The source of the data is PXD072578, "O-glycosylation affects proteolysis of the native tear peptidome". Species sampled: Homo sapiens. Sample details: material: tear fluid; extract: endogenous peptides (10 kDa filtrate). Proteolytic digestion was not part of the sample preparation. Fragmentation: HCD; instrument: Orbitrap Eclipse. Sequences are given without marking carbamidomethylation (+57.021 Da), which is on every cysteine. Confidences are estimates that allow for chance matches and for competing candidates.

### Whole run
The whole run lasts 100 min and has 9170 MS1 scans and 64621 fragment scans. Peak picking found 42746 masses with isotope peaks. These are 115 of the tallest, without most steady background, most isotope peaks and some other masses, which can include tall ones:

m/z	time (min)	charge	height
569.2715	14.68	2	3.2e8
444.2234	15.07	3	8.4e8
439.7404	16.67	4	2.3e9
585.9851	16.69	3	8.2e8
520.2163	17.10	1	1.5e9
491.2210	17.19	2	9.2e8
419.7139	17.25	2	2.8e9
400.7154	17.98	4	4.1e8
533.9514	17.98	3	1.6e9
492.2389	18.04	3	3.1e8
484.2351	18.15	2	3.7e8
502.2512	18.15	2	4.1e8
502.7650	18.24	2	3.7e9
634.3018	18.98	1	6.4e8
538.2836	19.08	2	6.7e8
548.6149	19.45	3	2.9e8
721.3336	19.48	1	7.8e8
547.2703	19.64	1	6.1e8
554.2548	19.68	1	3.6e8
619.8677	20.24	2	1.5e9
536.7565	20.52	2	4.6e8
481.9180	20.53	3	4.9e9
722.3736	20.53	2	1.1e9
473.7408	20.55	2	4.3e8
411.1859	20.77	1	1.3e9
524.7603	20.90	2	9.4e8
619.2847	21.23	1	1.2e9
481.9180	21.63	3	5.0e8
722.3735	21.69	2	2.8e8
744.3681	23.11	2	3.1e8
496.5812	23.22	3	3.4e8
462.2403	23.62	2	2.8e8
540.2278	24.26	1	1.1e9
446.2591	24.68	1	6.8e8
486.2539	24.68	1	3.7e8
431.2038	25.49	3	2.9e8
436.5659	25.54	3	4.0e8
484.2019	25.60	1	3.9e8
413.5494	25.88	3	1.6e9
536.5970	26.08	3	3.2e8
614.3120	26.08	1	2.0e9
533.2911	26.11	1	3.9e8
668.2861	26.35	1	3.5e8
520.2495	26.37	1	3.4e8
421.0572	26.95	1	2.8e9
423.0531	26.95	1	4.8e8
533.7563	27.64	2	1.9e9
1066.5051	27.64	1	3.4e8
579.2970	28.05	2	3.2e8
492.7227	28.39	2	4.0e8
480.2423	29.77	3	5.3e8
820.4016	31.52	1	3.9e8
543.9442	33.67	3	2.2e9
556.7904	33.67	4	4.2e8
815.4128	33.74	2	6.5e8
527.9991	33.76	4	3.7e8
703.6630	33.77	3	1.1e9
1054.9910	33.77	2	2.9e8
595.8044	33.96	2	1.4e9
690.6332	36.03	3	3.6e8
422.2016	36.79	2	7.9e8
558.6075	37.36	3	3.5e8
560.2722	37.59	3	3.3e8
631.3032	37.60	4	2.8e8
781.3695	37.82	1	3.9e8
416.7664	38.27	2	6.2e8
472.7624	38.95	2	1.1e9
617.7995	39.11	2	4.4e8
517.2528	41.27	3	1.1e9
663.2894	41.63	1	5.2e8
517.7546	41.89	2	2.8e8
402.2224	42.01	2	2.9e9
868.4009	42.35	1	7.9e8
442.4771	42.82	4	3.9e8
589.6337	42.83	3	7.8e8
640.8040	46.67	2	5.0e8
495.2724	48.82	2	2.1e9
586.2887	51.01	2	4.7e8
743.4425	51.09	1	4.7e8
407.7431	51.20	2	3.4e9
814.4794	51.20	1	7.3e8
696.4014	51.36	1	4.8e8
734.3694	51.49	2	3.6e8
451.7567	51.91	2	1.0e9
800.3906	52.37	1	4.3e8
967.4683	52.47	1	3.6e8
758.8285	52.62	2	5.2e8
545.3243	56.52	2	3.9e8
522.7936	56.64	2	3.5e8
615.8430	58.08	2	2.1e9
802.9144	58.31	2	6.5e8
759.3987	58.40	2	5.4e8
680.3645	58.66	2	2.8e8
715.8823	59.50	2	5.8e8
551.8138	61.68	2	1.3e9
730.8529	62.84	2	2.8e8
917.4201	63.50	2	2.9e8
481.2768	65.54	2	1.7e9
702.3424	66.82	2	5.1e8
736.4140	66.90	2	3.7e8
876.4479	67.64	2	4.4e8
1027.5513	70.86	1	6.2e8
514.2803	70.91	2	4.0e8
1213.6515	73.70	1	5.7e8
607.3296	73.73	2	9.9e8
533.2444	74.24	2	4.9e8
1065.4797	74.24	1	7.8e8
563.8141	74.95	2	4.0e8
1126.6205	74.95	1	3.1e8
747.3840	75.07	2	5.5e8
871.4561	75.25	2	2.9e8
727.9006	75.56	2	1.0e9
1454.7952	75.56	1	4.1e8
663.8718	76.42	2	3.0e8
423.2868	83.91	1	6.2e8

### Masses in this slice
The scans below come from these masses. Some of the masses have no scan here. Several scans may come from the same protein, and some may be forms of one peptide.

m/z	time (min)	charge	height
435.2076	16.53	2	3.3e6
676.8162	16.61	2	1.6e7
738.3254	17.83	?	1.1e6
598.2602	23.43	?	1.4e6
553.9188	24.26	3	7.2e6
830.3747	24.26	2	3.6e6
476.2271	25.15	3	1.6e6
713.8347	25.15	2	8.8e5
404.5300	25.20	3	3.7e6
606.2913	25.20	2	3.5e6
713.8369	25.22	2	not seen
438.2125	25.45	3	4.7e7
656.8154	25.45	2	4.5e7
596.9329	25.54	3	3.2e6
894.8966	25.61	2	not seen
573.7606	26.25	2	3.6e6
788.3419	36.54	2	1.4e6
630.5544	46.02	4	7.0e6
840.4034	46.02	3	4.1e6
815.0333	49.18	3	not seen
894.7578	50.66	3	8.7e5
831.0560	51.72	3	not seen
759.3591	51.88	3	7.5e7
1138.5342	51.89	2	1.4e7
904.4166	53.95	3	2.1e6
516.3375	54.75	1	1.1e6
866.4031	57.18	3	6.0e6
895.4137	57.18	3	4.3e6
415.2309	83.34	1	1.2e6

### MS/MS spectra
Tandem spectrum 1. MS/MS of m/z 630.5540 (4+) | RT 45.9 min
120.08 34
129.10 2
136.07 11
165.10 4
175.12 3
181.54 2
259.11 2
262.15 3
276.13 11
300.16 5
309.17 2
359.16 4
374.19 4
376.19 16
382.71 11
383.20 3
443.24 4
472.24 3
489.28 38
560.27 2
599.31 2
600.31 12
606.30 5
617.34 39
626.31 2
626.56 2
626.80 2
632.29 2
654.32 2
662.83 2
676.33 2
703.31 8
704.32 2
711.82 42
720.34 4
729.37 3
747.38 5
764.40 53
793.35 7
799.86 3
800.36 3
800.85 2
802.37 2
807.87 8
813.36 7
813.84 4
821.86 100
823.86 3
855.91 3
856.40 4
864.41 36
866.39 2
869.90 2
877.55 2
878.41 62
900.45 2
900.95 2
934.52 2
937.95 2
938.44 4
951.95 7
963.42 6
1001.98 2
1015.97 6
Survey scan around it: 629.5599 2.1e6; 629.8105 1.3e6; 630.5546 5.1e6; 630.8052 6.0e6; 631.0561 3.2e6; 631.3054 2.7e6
Suggested sequence: RATNYNAGDRSTDYGIFQINSR (high)
Protein: Lysozyme C (LYZ, P61626)
Fragment annotation: 175.12 [y1], 262.15 [y2], 376.19 [y3], 489.28 [y4], 617.34 [y5], 309.17 [y5++], 764.40 [y6], 382.71 [y6++], 934.52 [y8], 900.45 [y16++], 165.10 [b3++], 443.24 [b4], 606.30 [b5], 720.34 [b6], 963.42 [b9], 560.27 [b10++], 654.32 [b12++], 711.82 [b13++], 793.35 [b14++], 821.86 [b15++], 878.41 [b16++], 951.95 [b17++], 1015.97 [b18++], 359.16 [y3-NH3], 472.24 [y4-NH3], 599.31 [y5-H2O], 600.31 [y5-NH3], 300.16 [y5-H2O++], 747.38 [y6-NH3], 374.19 [y6-NH3++], 855.91 [y15-H2O++], 856.40 [y15-NH3++], 703.31 [b6-NH3], 813.36 [b15-NH3++], 869.90 [b16-NH3++], 626.31 [precursor-NH3++++], 276.13 [int. FQ], 120.08 [F immonium], 136.07 [Y immonium], 626.56 [precursor-NH3++++ iso1], 900.95 [y16++ iso1]

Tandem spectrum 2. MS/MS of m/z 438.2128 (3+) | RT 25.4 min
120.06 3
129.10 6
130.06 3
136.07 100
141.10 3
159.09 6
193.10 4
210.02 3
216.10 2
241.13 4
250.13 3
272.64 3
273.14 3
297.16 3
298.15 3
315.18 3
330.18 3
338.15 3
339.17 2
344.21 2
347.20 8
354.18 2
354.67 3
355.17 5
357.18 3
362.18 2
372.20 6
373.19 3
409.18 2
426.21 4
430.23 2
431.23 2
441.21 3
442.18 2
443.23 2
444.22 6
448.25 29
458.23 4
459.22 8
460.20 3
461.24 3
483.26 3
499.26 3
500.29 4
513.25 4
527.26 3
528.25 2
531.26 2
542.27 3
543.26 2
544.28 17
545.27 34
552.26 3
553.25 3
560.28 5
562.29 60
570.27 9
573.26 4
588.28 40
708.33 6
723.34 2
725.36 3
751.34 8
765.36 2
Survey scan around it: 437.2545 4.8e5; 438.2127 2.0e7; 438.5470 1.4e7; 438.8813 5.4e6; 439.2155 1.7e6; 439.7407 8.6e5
Suggested sequence: KWESGYNTRAT (high)
Protein: Lysozyme C (LYZ, P61626)
Fragment annotation: 120.06 [y1], 347.20 [y3], 448.25 [y4], 562.29 [y5], 725.36 [y6], 444.22 [b3], 531.26 [b4], 588.28 [b5], 751.34 [b6], 330.18 [y3-NH3], 544.28 [y5-H2O], 545.27 [y5-NH3], 272.64 [y5-H2O++], 273.14 [y5-NH3++], 708.33 [y6-NH3], 354.67 [y6-NH3++], 765.36 [y7-NH3], 298.15 [b2-NH3], 426.21 [b3-H2O], 513.25 [b4-H2O], 570.27 [b5-H2O], 553.25 [b9-NH3++], 560.28 [a5], 723.34 [a6], 216.10 [int. NT], 372.20 [int. NTR], 443.23 [int. NTRA], 136.07 [Y immonium], 159.09 [W immonium]

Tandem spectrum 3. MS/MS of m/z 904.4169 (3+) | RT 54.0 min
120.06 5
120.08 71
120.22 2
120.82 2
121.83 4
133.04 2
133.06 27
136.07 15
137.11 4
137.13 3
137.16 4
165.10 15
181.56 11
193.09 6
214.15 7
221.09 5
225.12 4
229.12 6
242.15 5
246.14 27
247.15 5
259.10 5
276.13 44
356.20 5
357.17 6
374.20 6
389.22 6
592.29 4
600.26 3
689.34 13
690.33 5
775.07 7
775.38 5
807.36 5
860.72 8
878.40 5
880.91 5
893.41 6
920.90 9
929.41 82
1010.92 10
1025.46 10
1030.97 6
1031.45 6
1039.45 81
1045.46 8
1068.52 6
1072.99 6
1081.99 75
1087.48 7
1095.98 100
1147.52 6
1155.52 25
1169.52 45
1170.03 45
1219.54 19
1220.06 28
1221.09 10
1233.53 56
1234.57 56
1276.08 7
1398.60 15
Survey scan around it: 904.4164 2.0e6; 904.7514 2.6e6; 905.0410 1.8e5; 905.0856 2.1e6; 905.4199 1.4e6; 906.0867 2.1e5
Suggested sequence: GYNTRATNYNAGDRSTDYGIFQIN (high)
Protein: Lysozyme C (LYZ, P61626)
Fragment annotation: 133.06 [y1], 246.14 [y2], 374.20 [y3], 221.09 [b2], 592.29 [b5], 878.40 [b8], 1155.52 [b10], 1398.60 [b13], 929.41 [b17++], 1010.92 [b18++], 1039.45 [b19++], 1095.98 [b20++], 1169.52 [b21++], 1233.53 [b22++], 229.12 [y2-NH3], 357.17 [y3-NH3], 920.90 [b17-NH3++], 1087.48 [b20-NH3++], 193.09 [a2], 214.15 [int. QI-CO], 242.15 [int. QI], 276.13 [int. FQ], 120.08 [F immonium], 136.07 [Y immonium]

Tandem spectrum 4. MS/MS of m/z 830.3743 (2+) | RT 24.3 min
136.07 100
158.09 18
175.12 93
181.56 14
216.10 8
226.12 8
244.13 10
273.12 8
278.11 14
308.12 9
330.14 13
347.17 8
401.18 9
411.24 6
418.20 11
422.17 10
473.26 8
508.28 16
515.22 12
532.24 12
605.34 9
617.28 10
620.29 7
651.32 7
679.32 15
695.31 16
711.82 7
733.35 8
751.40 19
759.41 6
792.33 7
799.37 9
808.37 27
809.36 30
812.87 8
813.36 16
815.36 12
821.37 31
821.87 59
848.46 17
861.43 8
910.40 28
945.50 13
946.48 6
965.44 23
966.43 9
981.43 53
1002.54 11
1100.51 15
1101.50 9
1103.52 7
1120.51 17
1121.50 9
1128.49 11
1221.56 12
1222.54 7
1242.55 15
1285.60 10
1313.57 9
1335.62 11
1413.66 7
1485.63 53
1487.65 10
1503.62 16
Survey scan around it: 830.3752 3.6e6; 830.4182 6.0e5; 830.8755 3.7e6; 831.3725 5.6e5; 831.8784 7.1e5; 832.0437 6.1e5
Suggested sequence: SGYNTRATNYNAGDR (high)
Protein: Lysozyme C (LYZ, P61626)
Fragment annotation: 175.12 [y1], 347.17 [y3], 418.20 [y4], 532.24 [y5], 695.31 [y6], 809.36 [y7], 910.40 [y8], 981.43 [y9], 308.12 [b3], 422.17 [b4], 679.32 [b6], 965.44 [b9], 1128.49 [b10], 1242.55 [b11], 1313.57 [b12], 1485.63 [b14], 158.09 [y1-NH3], 273.12 [y2-NH3], 330.14 [y3-NH3], 401.18 [y4-NH3], 515.22 [y5-NH3], 792.33 [y7-NH3], 1120.51 [y10-NH3], 1221.56 [y11-NH3], 1335.62 [y12-NH3], 651.32 [a6], 1100.51 [a10], 1285.60 [a12], 821.37 [precursor-H2O++], 821.87 [precursor-NH3++], 216.10 [int. NT], 278.11 [int. YN], 136.07 [Y immonium]

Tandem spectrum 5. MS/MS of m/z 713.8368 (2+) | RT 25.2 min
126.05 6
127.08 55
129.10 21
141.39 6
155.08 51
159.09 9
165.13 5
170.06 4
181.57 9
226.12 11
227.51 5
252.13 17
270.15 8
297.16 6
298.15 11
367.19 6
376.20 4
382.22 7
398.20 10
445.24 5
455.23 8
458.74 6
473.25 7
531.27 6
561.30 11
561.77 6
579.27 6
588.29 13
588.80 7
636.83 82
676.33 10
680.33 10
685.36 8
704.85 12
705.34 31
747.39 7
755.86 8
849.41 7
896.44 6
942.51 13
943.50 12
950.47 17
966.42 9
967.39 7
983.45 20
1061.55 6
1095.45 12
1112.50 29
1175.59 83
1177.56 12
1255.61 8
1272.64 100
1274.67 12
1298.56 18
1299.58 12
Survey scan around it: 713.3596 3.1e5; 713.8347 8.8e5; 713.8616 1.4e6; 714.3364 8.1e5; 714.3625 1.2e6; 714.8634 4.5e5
Against scan 2, the neutral mass is about 114.04 Da heavier. Shared peaks include scan 2's b4 and b5. Moved by the same mass: scan 2's y5 to 676.33 (y6 here).
Suggested sequence: KWESGYNTRATN (high)
Protein: Lysozyme C (LYZ, P61626)
Fragment annotation: 676.33 [y6], 896.44 [y8], 983.45 [y9], 1112.50 [y10], 1298.56 [y11], 531.27 [b4], 588.29 [b5], 966.42 [b8], 561.77 [b9++], 1095.45 [y10-NH3], 298.15 [b2-NH3], 705.34 [precursor-NH3++], 159.09 [W immonium]
Likely co-fragmented peptide: GPPPQGGRPQGPPQG [z=2] - 252.13 [b3], 398.20 [y4], 747.39 [b8], 950.47 [y10], 1175.59 [y12], 1272.64 [y13]

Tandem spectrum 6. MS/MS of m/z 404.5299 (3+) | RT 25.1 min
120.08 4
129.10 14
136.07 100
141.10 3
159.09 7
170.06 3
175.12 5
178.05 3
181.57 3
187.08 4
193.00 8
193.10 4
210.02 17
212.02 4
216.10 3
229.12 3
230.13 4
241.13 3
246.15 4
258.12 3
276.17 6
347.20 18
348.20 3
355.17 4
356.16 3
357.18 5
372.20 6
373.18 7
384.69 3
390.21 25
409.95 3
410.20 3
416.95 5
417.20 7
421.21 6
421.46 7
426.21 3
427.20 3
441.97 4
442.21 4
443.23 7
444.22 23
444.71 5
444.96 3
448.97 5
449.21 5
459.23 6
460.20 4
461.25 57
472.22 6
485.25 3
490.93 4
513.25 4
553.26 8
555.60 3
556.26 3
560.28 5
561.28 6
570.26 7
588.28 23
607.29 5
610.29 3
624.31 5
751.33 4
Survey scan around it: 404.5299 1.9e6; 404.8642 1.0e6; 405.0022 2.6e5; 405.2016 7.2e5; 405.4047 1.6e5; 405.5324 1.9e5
Relative to scan 2, the neutral mass is about 101.05 Da lighter. The peaks in common include scan 2's b3, b5 and b6. Moved by the same mass: that scan's y3 to 246.15 (y2 here), y4 to 347.20 (y3 here), y5 to 461.25 (y4 here), y6 to 624.31 (y5 here).
Suggested sequence: KWESGYNTRA (high)
Protein: Lysozyme C (LYZ, P61626)
Fragment annotation: 246.15 [y2], 347.20 [y3], 461.25 [y4], 624.31 [y5], 384.69 [y7++], 449.21 [y8++], 444.22 [b3], 588.28 [b5], 751.33 [b6], 229.12 [y2-NH3], 443.23 [y4-H2O], 607.29 [y5-NH3], 426.21 [b3-H2O], 427.20 [b3-NH3], 513.25 [b4-H2O], 570.26 [b5-H2O], 553.26 [b9-NH3++], 560.28 [a5], 216.10 [int. NT], 372.20 [int. NTR], 136.07 [Y immonium], 159.09 [W immonium]

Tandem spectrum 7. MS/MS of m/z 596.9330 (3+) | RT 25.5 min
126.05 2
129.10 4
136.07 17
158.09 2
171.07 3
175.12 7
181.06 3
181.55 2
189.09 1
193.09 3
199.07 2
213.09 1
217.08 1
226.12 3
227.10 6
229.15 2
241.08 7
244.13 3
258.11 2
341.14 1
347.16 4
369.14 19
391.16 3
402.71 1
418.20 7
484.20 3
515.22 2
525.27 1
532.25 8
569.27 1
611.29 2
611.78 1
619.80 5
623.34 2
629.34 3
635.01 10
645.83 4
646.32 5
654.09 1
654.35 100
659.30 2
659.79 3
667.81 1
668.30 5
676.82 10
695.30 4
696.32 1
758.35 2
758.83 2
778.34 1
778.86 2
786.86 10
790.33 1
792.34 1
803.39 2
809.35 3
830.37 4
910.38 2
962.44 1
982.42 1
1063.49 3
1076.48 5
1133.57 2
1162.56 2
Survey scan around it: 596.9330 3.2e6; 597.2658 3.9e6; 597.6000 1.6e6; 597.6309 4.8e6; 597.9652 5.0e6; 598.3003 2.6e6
Relative to scan 4, this peptide measures about 129.04 Da heavier. The peaks in common include scan 4's y1, y3, y4, y5, y6, y7 and y8.
Suggested sequence: ESGYNTRATNYNAGDR (high)
Protein: Lysozyme C (LYZ, P61626)
Fragment annotation: 175.12 [y1], 347.16 [y3], 418.20 [y4], 532.25 [y5], 695.30 [y6], 809.35 [y7], 910.38 [y8], 569.27 [y10++], 619.80 [y11++], 676.82 [y12++], 758.35 [y13++], 786.86 [y14++], 830.37 [y15++], 217.08 [b2], 158.09 [y1-NH3], 515.22 [y5-NH3], 611.29 [y11-NH3++], 667.81 [y12-H2O++], 668.30 [y12-NH3++], 778.34 [y14-NH3++], 199.07 [b2-H2O], 790.33 [b7-H2O], 962.44 [b9-H2O], 1076.48 [b10-H2O], 189.09 [a2], 136.07 [Y immonium]

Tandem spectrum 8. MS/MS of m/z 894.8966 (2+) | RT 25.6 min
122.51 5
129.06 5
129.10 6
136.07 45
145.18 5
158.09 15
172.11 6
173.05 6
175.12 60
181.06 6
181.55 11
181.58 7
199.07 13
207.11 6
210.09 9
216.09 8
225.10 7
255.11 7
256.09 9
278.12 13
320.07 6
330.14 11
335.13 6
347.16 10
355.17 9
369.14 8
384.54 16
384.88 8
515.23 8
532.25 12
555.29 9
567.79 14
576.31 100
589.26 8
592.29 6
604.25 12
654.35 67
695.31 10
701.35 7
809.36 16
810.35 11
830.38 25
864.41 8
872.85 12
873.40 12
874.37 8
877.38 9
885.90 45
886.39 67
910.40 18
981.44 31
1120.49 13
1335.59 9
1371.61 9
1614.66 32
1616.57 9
Same neutral mass as scan 7, in a different charge state and at about the same time. The peaks in common include that scan's y1, y3, y5, y6, y7 and y15++.
Suggested sequence: ESGYNTRATNYNAGDR (high)
Protein: Lysozyme C (LYZ, P61626)
Fragment annotation: 175.12 [y1], 347.16 [y3], 532.25 [y5], 695.31 [y6], 809.36 [y7], 910.40 [y8], 981.44 [y9], 830.38 [y15++], 1371.61 [b12], 1614.66 [b15], 158.09 [y1-NH3], 330.14 [y3-NH3], 515.23 [y5-NH3], 1335.59 [y12-NH3], 199.07 [b2-H2O], 256.09 [b3-H2O], 885.90 [precursor-H2O++], 886.39 [precursor-NH3++], 129.06 [int. AG], 278.12 [int. YN], 136.07 [Y immonium]

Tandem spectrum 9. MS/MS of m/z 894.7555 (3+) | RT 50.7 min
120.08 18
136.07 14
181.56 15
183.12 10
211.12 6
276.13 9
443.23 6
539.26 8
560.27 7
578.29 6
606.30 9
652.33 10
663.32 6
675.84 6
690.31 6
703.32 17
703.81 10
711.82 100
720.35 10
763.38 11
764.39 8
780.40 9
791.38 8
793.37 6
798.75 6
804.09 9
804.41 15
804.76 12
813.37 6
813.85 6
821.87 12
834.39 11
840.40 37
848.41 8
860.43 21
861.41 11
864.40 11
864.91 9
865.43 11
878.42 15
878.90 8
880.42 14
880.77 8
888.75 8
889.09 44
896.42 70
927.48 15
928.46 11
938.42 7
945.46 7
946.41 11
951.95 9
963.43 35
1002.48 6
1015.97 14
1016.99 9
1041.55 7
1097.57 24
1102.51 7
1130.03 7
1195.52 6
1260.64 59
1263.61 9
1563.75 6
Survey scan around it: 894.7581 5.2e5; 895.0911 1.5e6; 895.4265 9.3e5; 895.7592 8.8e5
Relative to scan 1, the neutral mass is about 163.06 Da heavier. Recurring here: that scan's b6, b9, b10++, b13++, b15++, b16++, b17++ and b18++. Moved by the same mass: scan 1's y3 to 539.26 (y4 here), y4 to 652.33 (y5 here), y5 to 780.40 (y6 here), y6 to 927.48 (y7 here), y8 to 1097.57 (y9 here).
Suggested sequence: RATNYNAGDRSTDYGIFQINSRY (high)
Protein: Lysozyme C (LYZ, P61626)
Fragment annotation: 539.26 [y4], 652.33 [y5], 780.40 [y6], 927.48 [y7], 1097.57 [y9], 1260.64 [y10], 1563.75 [y13], 860.43 [y14++], 1263.61 [y22++], 443.23 [b4], 606.30 [b5], 720.35 [b6], 791.38 [b7], 848.41 [b8], 963.43 [b9], 560.27 [b10++], 711.82 [b13++], 821.87 [b15++], 878.42 [b16++], 951.95 [b17++], 1015.97 [b18++], 763.38 [y6-NH3], 211.12 [b2-NH3], 703.32 [b6-NH3], 946.41 [b9-NH3], 1102.51 [b10-NH3], 888.75 [precursor-H2O+++], 889.09 [precursor-NH3+++], 276.13 [int. FQ], 120.08 [F immonium], 136.07 [Y immonium]

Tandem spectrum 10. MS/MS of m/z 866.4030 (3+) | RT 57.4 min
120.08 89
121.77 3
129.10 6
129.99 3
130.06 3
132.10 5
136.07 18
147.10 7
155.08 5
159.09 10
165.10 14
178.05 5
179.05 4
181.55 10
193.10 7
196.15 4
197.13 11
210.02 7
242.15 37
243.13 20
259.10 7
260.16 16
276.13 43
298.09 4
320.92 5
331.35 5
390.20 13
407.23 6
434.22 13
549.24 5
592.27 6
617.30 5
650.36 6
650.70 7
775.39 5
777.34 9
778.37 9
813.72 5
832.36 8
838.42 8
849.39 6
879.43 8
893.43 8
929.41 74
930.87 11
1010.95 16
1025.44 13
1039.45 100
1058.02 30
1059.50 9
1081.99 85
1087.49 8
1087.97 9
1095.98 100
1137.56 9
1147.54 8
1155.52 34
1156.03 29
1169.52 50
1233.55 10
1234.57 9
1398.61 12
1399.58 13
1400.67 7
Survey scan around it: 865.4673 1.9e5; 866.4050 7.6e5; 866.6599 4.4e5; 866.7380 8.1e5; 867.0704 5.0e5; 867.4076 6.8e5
Against scan 3, this peptide measures about 114.04 Da lighter. The peaks in common include scan 3's b10, b13, b17++, b19++, b20++, b21++ and b22++. Shifted by that mass: that scan's y2 to 132.10 (y1 here), y3 to 260.16 (y2 here).
Suggested sequence: GYNTRATNYNAGDRSTDYGIFQI (fairly high)
Protein: Lysozyme C (LYZ, P61626)
Fragment annotation: 132.10 [y1], 260.16 [y2], 407.23 [y3], 1155.52 [b10], 1398.61 [b13], 929.41 [b17++], 1010.95 [b18++], 1039.45 [b19++], 1095.98 [b20++], 1169.52 [b21++], 1233.55 [b22++], 242.15 [y2-H2O], 243.13 [y2-NH3], 390.20 [y3-NH3], 1087.49 [b20-NH3++], 193.10 [a2], 276.13 [int. FQ], 120.08 [F immonium], 136.07 [Y immonium]

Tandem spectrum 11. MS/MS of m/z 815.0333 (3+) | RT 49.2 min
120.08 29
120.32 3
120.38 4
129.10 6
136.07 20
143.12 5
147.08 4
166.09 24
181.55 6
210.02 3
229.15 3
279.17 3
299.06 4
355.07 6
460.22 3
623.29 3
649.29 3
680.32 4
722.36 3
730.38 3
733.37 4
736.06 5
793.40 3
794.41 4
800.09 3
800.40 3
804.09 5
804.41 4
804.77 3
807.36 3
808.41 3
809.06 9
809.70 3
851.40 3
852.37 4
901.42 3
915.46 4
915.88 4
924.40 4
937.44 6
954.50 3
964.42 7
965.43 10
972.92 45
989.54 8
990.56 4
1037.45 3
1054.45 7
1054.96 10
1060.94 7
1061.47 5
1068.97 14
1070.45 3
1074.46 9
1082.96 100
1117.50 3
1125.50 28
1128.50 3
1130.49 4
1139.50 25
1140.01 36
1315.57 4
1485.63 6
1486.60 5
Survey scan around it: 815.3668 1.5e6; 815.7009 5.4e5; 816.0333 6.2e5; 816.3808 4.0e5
Relative to scan 4, the neutral mass is about 783.34 Da heavier. Recurring here: that scan's b9, b10 and b14. Moved by the same mass: scan 4's y3 to 1130.49 (y10 here), y5 to 1315.57 (y12 here).
Suggested sequence: SGYNTRATNYNAGDRSTDYGIF (fairly high)
Protein: Lysozyme C (LYZ, P61626)
Fragment annotation: 166.09 [y1], 279.17 [y2], 1130.49 [y10], 1315.57 [y12], 851.40 [b8], 965.43 [b9], 1128.50 [b10], 1485.63 [b14], 972.92 [b18++], 1054.45 [b19++], 1082.96 [b20++], 1139.50 [b21++], 649.29 [y12-H2O++], 964.42 [b18-NH3++], 1074.46 [b20-NH3++], 937.44 [a9], 120.08 [F immonium], 136.07 [Y immonium], 1054.96 [b19++ iso1]

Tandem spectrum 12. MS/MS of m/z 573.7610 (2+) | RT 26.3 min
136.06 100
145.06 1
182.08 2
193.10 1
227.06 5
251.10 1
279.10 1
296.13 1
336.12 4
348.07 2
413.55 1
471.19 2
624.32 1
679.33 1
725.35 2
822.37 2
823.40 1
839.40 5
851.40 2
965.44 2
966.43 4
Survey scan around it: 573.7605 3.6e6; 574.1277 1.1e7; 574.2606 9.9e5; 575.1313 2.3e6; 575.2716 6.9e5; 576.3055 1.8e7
Compared with scan 4, the neutral mass is about 513.23 Da lighter. Shared peaks include that scan's b6 and b9. Shifted by that mass: scan 4's y6 to 182.08 (y1 here).
Suggested sequence: SGYNTRATNY (fairly high)
Protein: Lysozyme C (LYZ, P61626)
Fragment annotation: 182.08 [y1], 296.13 [y2], 624.32 [y5], 725.35 [y6], 839.40 [y7], 145.06 [b2], 679.33 [b6], 851.40 [b8], 965.44 [b9], 279.10 [y2-NH3], 822.37 [y7-NH3], 823.40 [a8]

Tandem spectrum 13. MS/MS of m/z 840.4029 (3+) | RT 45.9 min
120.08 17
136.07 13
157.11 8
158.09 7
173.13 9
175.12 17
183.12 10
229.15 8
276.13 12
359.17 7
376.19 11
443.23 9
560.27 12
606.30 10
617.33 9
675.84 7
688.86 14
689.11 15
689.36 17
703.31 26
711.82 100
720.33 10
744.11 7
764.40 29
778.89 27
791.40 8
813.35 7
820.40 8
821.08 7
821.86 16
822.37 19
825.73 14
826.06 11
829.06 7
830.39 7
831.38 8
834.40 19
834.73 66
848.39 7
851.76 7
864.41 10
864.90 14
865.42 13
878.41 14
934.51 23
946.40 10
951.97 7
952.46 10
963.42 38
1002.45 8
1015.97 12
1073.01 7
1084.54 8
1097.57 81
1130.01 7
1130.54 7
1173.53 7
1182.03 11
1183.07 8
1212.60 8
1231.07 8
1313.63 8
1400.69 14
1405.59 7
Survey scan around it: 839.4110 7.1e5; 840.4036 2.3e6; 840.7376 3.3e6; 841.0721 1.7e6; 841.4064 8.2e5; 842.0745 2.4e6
The same neutral mass as scan 1, at another charge and at about the same time. Recurring here: that scan's b15++, b16++, b18++, y1, y3, y5, y6 and y8.
Suggested sequence: RATNYNAGDRSTDYGIFQINSR (high)
Protein: Lysozyme C (LYZ, P61626)
Fragment annotation: 175.12 [y1], 376.19 [y3], 617.33 [y5], 764.40 [y6], 934.51 [y8], 1097.57 [y9], 1212.60 [y10], 1313.63 [y11], 1400.69 [y12], 778.89 [y13++], 864.90 [y15++], 1182.03 [y21++], 443.23 [b4], 606.30 [b5], 720.33 [b6], 848.39 [b8], 963.42 [b9], 560.27 [b10++], 711.82 [b13++], 821.86 [b15++], 878.41 [b16++], 1015.97 [b18++], 157.11 [y1-H2O], 158.09 [y1-NH3], 359.17 [y3-NH3], 1173.53 [y21-NH3++], 703.31 [b6-NH3], 830.39 [b8-H2O], 831.38 [b8-NH3], 946.40 [b9-NH3], 1405.59 [b13-NH3], 813.35 [b15-NH3++], 820.40 [a8], 834.40 [precursor-H2O+++], 834.73 [precursor-NH3+++], 276.13 [int. FQ], 120.08 [F immonium], 136.07 [Y immonium]

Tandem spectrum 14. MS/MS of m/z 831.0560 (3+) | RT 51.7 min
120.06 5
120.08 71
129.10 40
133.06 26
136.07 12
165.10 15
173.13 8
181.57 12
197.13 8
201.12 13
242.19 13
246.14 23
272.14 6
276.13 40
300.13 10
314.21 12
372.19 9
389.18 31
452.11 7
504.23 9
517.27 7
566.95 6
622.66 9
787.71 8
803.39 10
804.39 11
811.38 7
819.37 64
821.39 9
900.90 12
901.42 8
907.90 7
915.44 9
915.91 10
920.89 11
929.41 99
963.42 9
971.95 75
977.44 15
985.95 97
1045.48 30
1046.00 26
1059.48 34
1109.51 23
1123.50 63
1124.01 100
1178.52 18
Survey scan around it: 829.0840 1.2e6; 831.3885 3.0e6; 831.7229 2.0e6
Against scan 3, this peptide measures about 220.08 Da lighter. Shared peaks include scan 3's y1 and y2. Shifted by that mass, divided by the ion's charge: scan 3's b5 to 372.19 (b3 here), b13 to 1178.52 (b11 here), b17++ to 819.37 (b15++ here), b18++ to 900.90 (b16++ here), b19++ to 929.41 (b17++ here).
Suggested sequence: NTRATNYNAGDRSTDYGIFQIN (fairly high)
Protein: Lysozyme C (LYZ, P61626)
Fragment annotation: 133.06 [y1], 246.14 [y2], 372.19 [b3], 821.39 [b7], 1178.52 [b11], 819.37 [b15++], 900.90 [b16++], 929.41 [b17++], 985.95 [b18++], 1059.48 [b19++], 1123.50 [b20++], 803.39 [b7-H2O], 1045.48 [b10-H2O], 920.89 [b17-NH3++], 977.44 [b18-NH3++], 272.14 [int. DR], 276.13 [int. FQ], 120.08 [F immonium], 136.07 [Y immonium], 1124.01 [b20++ iso1]

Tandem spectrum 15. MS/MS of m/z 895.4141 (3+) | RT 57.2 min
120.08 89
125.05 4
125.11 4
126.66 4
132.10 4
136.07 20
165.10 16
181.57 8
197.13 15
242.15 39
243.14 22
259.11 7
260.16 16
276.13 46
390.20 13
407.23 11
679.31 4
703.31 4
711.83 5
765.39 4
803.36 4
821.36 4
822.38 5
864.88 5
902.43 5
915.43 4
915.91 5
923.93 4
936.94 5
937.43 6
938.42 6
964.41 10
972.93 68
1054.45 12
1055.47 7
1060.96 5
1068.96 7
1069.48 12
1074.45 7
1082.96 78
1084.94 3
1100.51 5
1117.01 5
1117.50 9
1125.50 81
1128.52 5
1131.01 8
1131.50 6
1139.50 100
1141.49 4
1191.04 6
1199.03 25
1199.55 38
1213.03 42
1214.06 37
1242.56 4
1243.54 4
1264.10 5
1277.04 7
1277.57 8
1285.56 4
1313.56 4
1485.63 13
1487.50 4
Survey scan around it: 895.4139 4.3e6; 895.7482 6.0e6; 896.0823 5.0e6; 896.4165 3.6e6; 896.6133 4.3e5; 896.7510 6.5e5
Compared with scan 10, this peptide measures about 87.03 Da heavier. Shared peaks include scan 10's y1, y2 and y3. Shifted by that mass, divided by the ion's charge: scan 10's b10 to 1242.56 (b11 here), b13 to 1485.63 (b14 here), b17++ to 972.93 (b18++ here), b18++ to 1054.45 (b19++ here), b19++ to 1082.96 (b20++ here).
Suggested sequence: SGYNTRATNYNAGDRSTDYGIFQI (high)
Protein: Lysozyme C (LYZ, P61626)
Fragment annotation: 132.10 [y1], 260.16 [y2], 407.23 [y3], 679.31 [b6], 1128.52 [b10], 1242.56 [b11], 1313.56 [b12], 1485.63 [b14], 821.36 [b15++], 864.88 [b16++], 915.43 [b17++], 972.93 [b18++], 1054.45 [b19++], 1082.96 [b20++], 1139.50 [b21++], 1213.03 [b22++], 242.15 [y2-H2O], 243.14 [y2-NH3], 390.20 [y3-NH3], 964.41 [b18-NH3++], 1074.45 [b20-NH3++], 1131.01 [b21-NH3++], 1100.51 [a10], 276.13 [int. FQ], 120.08 [F immonium], 136.07 [Y immonium]

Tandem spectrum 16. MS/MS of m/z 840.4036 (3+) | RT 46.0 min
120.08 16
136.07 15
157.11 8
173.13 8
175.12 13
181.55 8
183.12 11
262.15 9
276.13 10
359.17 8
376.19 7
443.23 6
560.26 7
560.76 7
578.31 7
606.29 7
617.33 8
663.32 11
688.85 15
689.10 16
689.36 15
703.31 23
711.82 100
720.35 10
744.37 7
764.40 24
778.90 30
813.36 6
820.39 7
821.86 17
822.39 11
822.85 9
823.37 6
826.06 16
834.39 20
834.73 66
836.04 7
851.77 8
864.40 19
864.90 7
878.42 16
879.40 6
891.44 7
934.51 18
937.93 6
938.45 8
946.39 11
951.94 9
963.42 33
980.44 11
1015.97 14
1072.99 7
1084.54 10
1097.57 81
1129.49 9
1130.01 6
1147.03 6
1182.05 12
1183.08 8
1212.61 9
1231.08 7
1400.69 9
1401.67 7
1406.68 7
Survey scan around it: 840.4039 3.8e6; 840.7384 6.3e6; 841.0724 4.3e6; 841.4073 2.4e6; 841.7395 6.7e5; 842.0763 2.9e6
Same neutral mass as scan 1, at another charge and at about the same time. The peaks in common include scan 1's b17++, b18++, y1, y2, y3, y5, y6 and y8.
Suggested sequence: RATNYNAGDRSTDYGIFQINSR (high)
Protein: Lysozyme C (LYZ, P61626)
Fragment annotation: 175.12 [y1], 262.15 [y2], 376.19 [y3], 617.33 [y5], 764.40 [y6], 934.51 [y8], 1097.57 [y9], 1212.61 [y10], 1400.69 [y12], 778.90 [y13++], 1182.05 [y21++], 443.23 [b4], 606.29 [b5], 720.35 [b6], 963.42 [b9], 560.26 [b10++], 711.82 [b13++], 821.86 [b15++], 878.42 [b16++], 951.94 [b17++], 1015.97 [b18++], 157.11 [y1-H2O], 359.17 [y3-NH3], 891.44 [y16-H2O++], 703.31 [b6-NH3], 946.39 [b9-NH3], 813.36 [b15-NH3++], 834.39 [precursor-H2O+++], 834.73 [precursor-NH3+++], 276.13 [int. FQ], 120.08 [F immonium], 136.07 [Y immonium], 560.76 [b10++ iso1]

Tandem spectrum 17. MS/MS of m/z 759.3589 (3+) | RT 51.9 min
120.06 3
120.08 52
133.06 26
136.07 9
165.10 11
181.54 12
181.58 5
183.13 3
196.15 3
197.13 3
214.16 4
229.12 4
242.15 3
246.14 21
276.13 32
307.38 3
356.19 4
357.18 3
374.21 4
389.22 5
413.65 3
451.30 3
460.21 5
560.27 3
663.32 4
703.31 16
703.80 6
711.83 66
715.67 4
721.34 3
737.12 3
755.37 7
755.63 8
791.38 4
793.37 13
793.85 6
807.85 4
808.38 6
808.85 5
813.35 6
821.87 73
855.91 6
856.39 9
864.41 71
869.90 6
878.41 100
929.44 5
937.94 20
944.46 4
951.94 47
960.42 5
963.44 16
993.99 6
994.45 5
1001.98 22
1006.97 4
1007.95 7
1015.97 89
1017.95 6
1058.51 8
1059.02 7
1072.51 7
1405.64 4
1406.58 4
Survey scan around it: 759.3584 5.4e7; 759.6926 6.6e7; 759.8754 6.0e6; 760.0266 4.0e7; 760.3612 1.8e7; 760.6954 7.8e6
Against scan 14, this peptide measures about 215.09 Da lighter. Recurring here: that scan's y1 and y2. Moved by the same mass, divided by the ion's charge: that scan's b11 to 963.44 (b9 here), b15++ to 711.83 (b13++ here), b16++ to 793.37 (b14++ here), b17++ to 821.87 (b15++ here), b18++ to 878.41 (b16++ here).
Suggested sequence: RATNYNAGDRSTDYGIFQIN (high)
Protein: Lysozyme C (LYZ, P61626)
Fragment annotation: 133.06 [y1], 246.14 [y2], 374.21 [y3], 165.10 [b3++], 791.38 [b7], 963.44 [b9], 560.27 [b10++], 711.83 [b13++], 793.37 [b14++], 821.87 [b15++], 878.41 [b16++], 951.94 [b17++], 1015.97 [b18++], 1072.51 [b19++], 229.12 [y2-NH3], 357.18 [y3-NH3], 703.31 [b6-NH3], 1405.64 [b13-NH3], 813.35 [b15-NH3++], 869.90 [b16-NH3++], 1006.97 [b18-H2O++], 214.16 [int. QI-CO], 242.15 [int. QI], 276.13 [int. FQ], 120.08 [F immonium], 136.07 [Y immonium]

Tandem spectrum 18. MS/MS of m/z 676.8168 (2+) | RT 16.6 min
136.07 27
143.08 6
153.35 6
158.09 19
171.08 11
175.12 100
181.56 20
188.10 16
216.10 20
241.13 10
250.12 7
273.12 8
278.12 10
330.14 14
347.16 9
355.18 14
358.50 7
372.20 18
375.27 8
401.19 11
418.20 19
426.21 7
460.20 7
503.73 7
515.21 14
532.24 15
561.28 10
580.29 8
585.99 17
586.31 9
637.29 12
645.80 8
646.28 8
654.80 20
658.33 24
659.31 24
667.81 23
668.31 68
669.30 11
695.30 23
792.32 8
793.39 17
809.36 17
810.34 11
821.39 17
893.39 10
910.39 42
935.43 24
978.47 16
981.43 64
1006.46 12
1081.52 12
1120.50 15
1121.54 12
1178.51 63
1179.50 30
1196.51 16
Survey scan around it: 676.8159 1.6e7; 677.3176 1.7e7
Relative to scan 4, the neutral mass is about 307.12 Da lighter. Shared peaks include scan 4's y1, y3, y4, y5, y6, y7, y8 and y9. Moved by the same mass: that scan's b6 to 372.20 (b3 here), b9 to 658.33 (b6 here), b10 to 821.39 (b7 here), b11 to 935.43 (b8 here), b12 to 1006.46 (b9 here).
Suggested sequence: NTRATNYNAGDR (high)
Protein: Lysozyme C (LYZ, P61626)
Fragment annotation: 175.12 [y1], 347.16 [y3], 418.20 [y4], 532.24 [y5], 695.30 [y6], 809.36 [y7], 910.39 [y8], 981.43 [y9], 216.10 [b2], 372.20 [b3], 658.33 [b6], 821.39 [b7], 935.43 [b8], 1006.46 [b9], 503.73 [b9++], 1178.51 [b11], 158.09 [y1-NH3], 273.12 [y2-NH3], 330.14 [y3-NH3], 401.19 [y4-NH3], 515.21 [y5-NH3], 792.32 [y7-NH3], 893.39 [y8-NH3], 1120.50 [y10-NH3], 355.18 [b3-NH3], 426.21 [b4-NH3], 188.10 [a2], 978.47 [a9], 667.81 [precursor-H2O++], 668.31 [precursor-NH3++], 136.07 [Y immonium]

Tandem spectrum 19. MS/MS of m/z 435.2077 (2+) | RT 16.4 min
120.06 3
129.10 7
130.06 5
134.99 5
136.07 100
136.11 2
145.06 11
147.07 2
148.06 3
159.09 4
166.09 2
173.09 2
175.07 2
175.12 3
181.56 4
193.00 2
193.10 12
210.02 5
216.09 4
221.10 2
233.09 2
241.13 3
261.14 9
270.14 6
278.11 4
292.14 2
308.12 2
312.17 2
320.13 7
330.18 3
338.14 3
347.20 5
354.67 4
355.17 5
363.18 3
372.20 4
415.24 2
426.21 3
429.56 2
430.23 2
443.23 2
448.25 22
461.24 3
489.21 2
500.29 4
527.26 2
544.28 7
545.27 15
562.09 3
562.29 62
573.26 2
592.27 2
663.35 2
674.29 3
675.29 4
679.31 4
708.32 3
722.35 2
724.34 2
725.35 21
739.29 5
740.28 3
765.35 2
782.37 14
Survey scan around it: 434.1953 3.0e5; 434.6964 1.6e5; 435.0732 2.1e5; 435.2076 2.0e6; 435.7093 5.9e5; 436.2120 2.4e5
Against scan 12, this peptide measures about 277.11 Da lighter. Shared peaks include that scan's b2 and b6. Shifted by that mass: that scan's y6 to 448.25 (y4 here), y7 to 562.29 (y5 here).
Suggested sequence: SGYNTRAT (high)
Protein: Lysozyme C (LYZ, P61626)
Fragment annotation: 120.06 [y1], 347.20 [y3], 448.25 [y4], 562.29 [y5], 725.35 [y6], 363.18 [y6++], 782.37 [y7], 145.06 [b2], 308.12 [b3], 679.31 [b6], 173.09 [y2-H2O], 330.18 [y3-NH3], 430.23 [y4-H2O], 544.28 [y5-H2O], 545.27 [y5-NH3], 708.32 [y6-NH3], 354.67 [y6-NH3++], 765.35 [y7-NH3], 426.21 [precursor-H2O++], 216.09 [int. NT], 278.11 [int. YN], 372.20 [int. NTR], 443.23 [int. NTRA], 136.07 [Y immonium]

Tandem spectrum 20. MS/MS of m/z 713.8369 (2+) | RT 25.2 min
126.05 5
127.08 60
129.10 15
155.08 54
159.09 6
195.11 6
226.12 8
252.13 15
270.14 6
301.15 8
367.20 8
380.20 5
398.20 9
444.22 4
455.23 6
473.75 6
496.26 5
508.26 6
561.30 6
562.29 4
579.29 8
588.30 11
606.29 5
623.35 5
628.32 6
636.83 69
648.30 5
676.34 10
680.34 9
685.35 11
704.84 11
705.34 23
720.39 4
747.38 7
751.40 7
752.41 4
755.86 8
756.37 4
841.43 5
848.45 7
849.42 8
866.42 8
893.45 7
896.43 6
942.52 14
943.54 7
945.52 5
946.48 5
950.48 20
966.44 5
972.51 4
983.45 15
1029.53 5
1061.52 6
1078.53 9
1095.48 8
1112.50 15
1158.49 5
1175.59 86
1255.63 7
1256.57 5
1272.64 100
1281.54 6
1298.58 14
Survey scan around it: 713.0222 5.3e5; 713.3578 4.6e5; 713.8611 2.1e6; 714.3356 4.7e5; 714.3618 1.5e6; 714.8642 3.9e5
Same precursor as scan 5 and at about the same time. Recurring here: that scan's b8, y6, y8, y9, y10 and y11.
Suggested sequence: KWESGYNTRATN (high)
Protein: Lysozyme C (LYZ, P61626)
Fragment annotation: 562.29 [y5], 676.34 [y6], 896.43 [y8], 983.45 [y9], 1112.50 [y10], 1298.58 [y11], 444.22 [b3], 966.44 [b8], 1095.48 [y10-NH3], 1281.54 [y11-NH3], 704.84 [precursor-H2O++], 705.34 [precursor-NH3++], 159.09 [W immonium]
Likely co-fragmented peptide: GPPPQGGRPQGPPQG [z=2] - 398.20 [y4], 455.23 [y5], 680.34 [y7], 950.48 [y10], 972.51 [b10], 1029.53 [b11], 1175.59 [y12], 1272.64 [y13]

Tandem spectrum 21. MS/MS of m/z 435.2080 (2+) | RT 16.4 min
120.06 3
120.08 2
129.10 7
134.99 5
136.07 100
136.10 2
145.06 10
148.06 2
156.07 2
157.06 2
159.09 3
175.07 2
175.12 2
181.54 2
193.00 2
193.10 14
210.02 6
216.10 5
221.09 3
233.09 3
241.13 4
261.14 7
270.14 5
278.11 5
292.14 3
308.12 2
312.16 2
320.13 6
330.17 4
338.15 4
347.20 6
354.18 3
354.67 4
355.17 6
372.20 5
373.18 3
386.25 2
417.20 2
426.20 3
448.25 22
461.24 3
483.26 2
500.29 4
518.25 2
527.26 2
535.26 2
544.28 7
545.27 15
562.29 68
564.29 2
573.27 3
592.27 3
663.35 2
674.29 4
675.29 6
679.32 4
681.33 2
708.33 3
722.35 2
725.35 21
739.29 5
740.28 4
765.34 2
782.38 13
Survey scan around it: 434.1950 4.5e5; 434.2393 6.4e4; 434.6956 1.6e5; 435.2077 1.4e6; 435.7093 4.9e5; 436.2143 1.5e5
Same precursor as scan 19 and at about the same time. Shared peaks include that scan's b3, b6, y1, y3, y4, y5, y6 and y7.
Suggested sequence: SGYNTRAT (high)
Protein: Lysozyme C (LYZ, P61626)
Fragment annotation: 120.06 [y1], 347.20 [y3], 448.25 [y4], 562.29 [y5], 725.35 [y6], 782.38 [y7], 145.06 [b2], 308.12 [b3], 679.32 [b6], 330.17 [y3-NH3], 544.28 [y5-H2O], 545.27 [y5-NH3], 708.33 [y6-NH3], 354.18 [y6-H2O++], 354.67 [y6-NH3++], 765.34 [y7-NH3], 426.20 [precursor-H2O++], 193.10 [int. GY-CO], 216.10 [int. NT], 221.09 [int. GY], 278.11 [int. YN], 372.20 [int. NTR], 535.26 [int. YNTR], 136.07 [Y immonium]

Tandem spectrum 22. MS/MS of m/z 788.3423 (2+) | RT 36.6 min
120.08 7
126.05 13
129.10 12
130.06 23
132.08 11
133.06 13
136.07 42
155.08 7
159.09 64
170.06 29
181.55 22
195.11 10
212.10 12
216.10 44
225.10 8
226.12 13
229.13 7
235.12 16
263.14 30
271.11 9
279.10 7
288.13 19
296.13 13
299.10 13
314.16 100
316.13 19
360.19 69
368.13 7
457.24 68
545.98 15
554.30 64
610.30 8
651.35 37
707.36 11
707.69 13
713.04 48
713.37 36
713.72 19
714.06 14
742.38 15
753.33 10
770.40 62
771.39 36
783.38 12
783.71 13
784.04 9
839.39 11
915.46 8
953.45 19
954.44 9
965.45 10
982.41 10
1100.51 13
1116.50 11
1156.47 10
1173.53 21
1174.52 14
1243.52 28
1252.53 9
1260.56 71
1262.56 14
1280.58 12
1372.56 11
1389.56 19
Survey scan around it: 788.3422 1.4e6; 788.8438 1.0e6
Suggested sequence: WESGYNTRATNYN (high)
Protein: Lysozyme C (LYZ, P61626)
Fragment annotation: 133.06 [y1], 296.13 [y2], 839.39 [y7], 953.45 [y8], 1116.50 [y9], 1173.53 [y10], 1260.56 [y11], 316.13 [b2], 1280.58 [b11], 279.10 [y2-NH3], 1243.52 [y11-NH3], 1372.56 [y12-NH3], 1262.56 [b11-H2O], 288.13 [a2], 136.07 [Y immonium], 159.09 [W immonium]

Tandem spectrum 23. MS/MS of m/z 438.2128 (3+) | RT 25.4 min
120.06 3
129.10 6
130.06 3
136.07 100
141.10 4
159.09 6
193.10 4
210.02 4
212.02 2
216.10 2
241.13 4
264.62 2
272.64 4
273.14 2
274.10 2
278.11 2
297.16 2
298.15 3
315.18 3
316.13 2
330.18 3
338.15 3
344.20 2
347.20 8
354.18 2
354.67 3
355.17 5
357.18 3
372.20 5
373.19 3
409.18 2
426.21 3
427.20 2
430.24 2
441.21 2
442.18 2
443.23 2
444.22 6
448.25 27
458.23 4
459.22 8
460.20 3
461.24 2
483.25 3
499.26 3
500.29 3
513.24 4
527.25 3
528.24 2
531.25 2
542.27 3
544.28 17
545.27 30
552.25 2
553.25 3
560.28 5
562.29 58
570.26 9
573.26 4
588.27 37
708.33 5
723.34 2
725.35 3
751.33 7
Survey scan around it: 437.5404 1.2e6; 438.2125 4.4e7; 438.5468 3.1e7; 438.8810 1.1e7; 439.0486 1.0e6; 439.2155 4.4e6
The same precursor as scan 2 and at about the same time. Recurring here: scan 2's b4, b5, b6, y1, y3, y4, y5 and y6.
Suggested sequence: KWESGYNTRAT (high)
Protein: Lysozyme C (LYZ, P61626)
Fragment annotation: 120.06 [y1], 347.20 [y3], 448.25 [y4], 562.29 [y5], 725.35 [y6], 315.18 [b2], 444.22 [b3], 531.25 [b4], 588.27 [b5], 751.33 [b6], 330.18 [y3-NH3], 430.24 [y4-H2O], 544.28 [y5-H2O], 545.27 [y5-NH3], 272.64 [y5-H2O++], 273.14 [y5-NH3++], 708.33 [y6-NH3], 354.18 [y6-H2O++], 354.67 [y6-NH3++], 298.15 [b2-NH3], 426.21 [b3-H2O], 427.20 [b3-NH3], 513.24 [b4-H2O], 570.26 [b5-H2O], 553.25 [b9-NH3++], 560.28 [a5], 723.34 [a6], 216.10 [int. NT], 274.10 [int. ESG], 278.11 [int. YN], 372.20 [int. NTR], 136.07 [Y immonium], 159.09 [W immonium]

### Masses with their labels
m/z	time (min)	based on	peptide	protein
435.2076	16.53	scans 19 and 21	SGYNTRAT	LYZ
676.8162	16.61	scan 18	NTRATNYNAGDR	LYZ
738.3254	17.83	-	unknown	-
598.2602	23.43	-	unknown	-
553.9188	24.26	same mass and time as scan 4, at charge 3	SGYNTRATNYNAGDR	LYZ
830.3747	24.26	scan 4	SGYNTRATNYNAGDR	LYZ
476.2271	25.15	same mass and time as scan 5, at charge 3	KWESGYNTRATN	LYZ
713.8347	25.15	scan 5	KWESGYNTRATN	LYZ
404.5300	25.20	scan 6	KWESGYNTRA	LYZ
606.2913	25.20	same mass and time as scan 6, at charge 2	KWESGYNTRA	LYZ
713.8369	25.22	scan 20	KWESGYNTRATN	LYZ
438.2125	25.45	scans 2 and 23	KWESGYNTRAT	LYZ
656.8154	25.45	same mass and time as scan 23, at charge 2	KWESGYNTRAT	LYZ
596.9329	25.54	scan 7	ESGYNTRATNYNAGDR	LYZ
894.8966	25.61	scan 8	ESGYNTRATNYNAGDR	LYZ
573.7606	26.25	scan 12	SGYNTRATNY	LYZ
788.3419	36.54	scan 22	WESGYNTRATNYN	LYZ
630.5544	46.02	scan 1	RATNYNAGDRSTDYGIFQINSR	LYZ
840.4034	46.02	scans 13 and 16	RATNYNAGDRSTDYGIFQINSR	LYZ
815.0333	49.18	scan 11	SGYNTRATNYNAGDRSTDYGIF	LYZ
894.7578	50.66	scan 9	RATNYNAGDRSTDYGIFQINSRY	LYZ
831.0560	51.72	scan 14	NTRATNYNAGDRSTDYGIFQIN	LYZ
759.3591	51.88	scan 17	RATNYNAGDRSTDYGIFQIN	LYZ
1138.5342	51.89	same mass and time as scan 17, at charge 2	RATNYNAGDRSTDYGIFQIN	LYZ
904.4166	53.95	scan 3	GYNTRATNYNAGDRSTDYGIFQIN	LYZ
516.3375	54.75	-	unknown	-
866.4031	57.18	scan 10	GYNTRATNYNAGDRSTDYGIFQI	LYZ
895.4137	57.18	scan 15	SGYNTRATNYNAGDRSTDYGIFQI	LYZ
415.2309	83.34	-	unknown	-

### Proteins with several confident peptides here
- Scans 1, 2, 3, 4, 5, 6, 7, 8, 9, 10, 11, 12, 13, 14, 15, 16, 17, 18, 19, 20, 21, 22 and 23: 17 peptides of Lysozyme C (LYZ, P61626). These scans cover residues 51-81 of its 148 residues.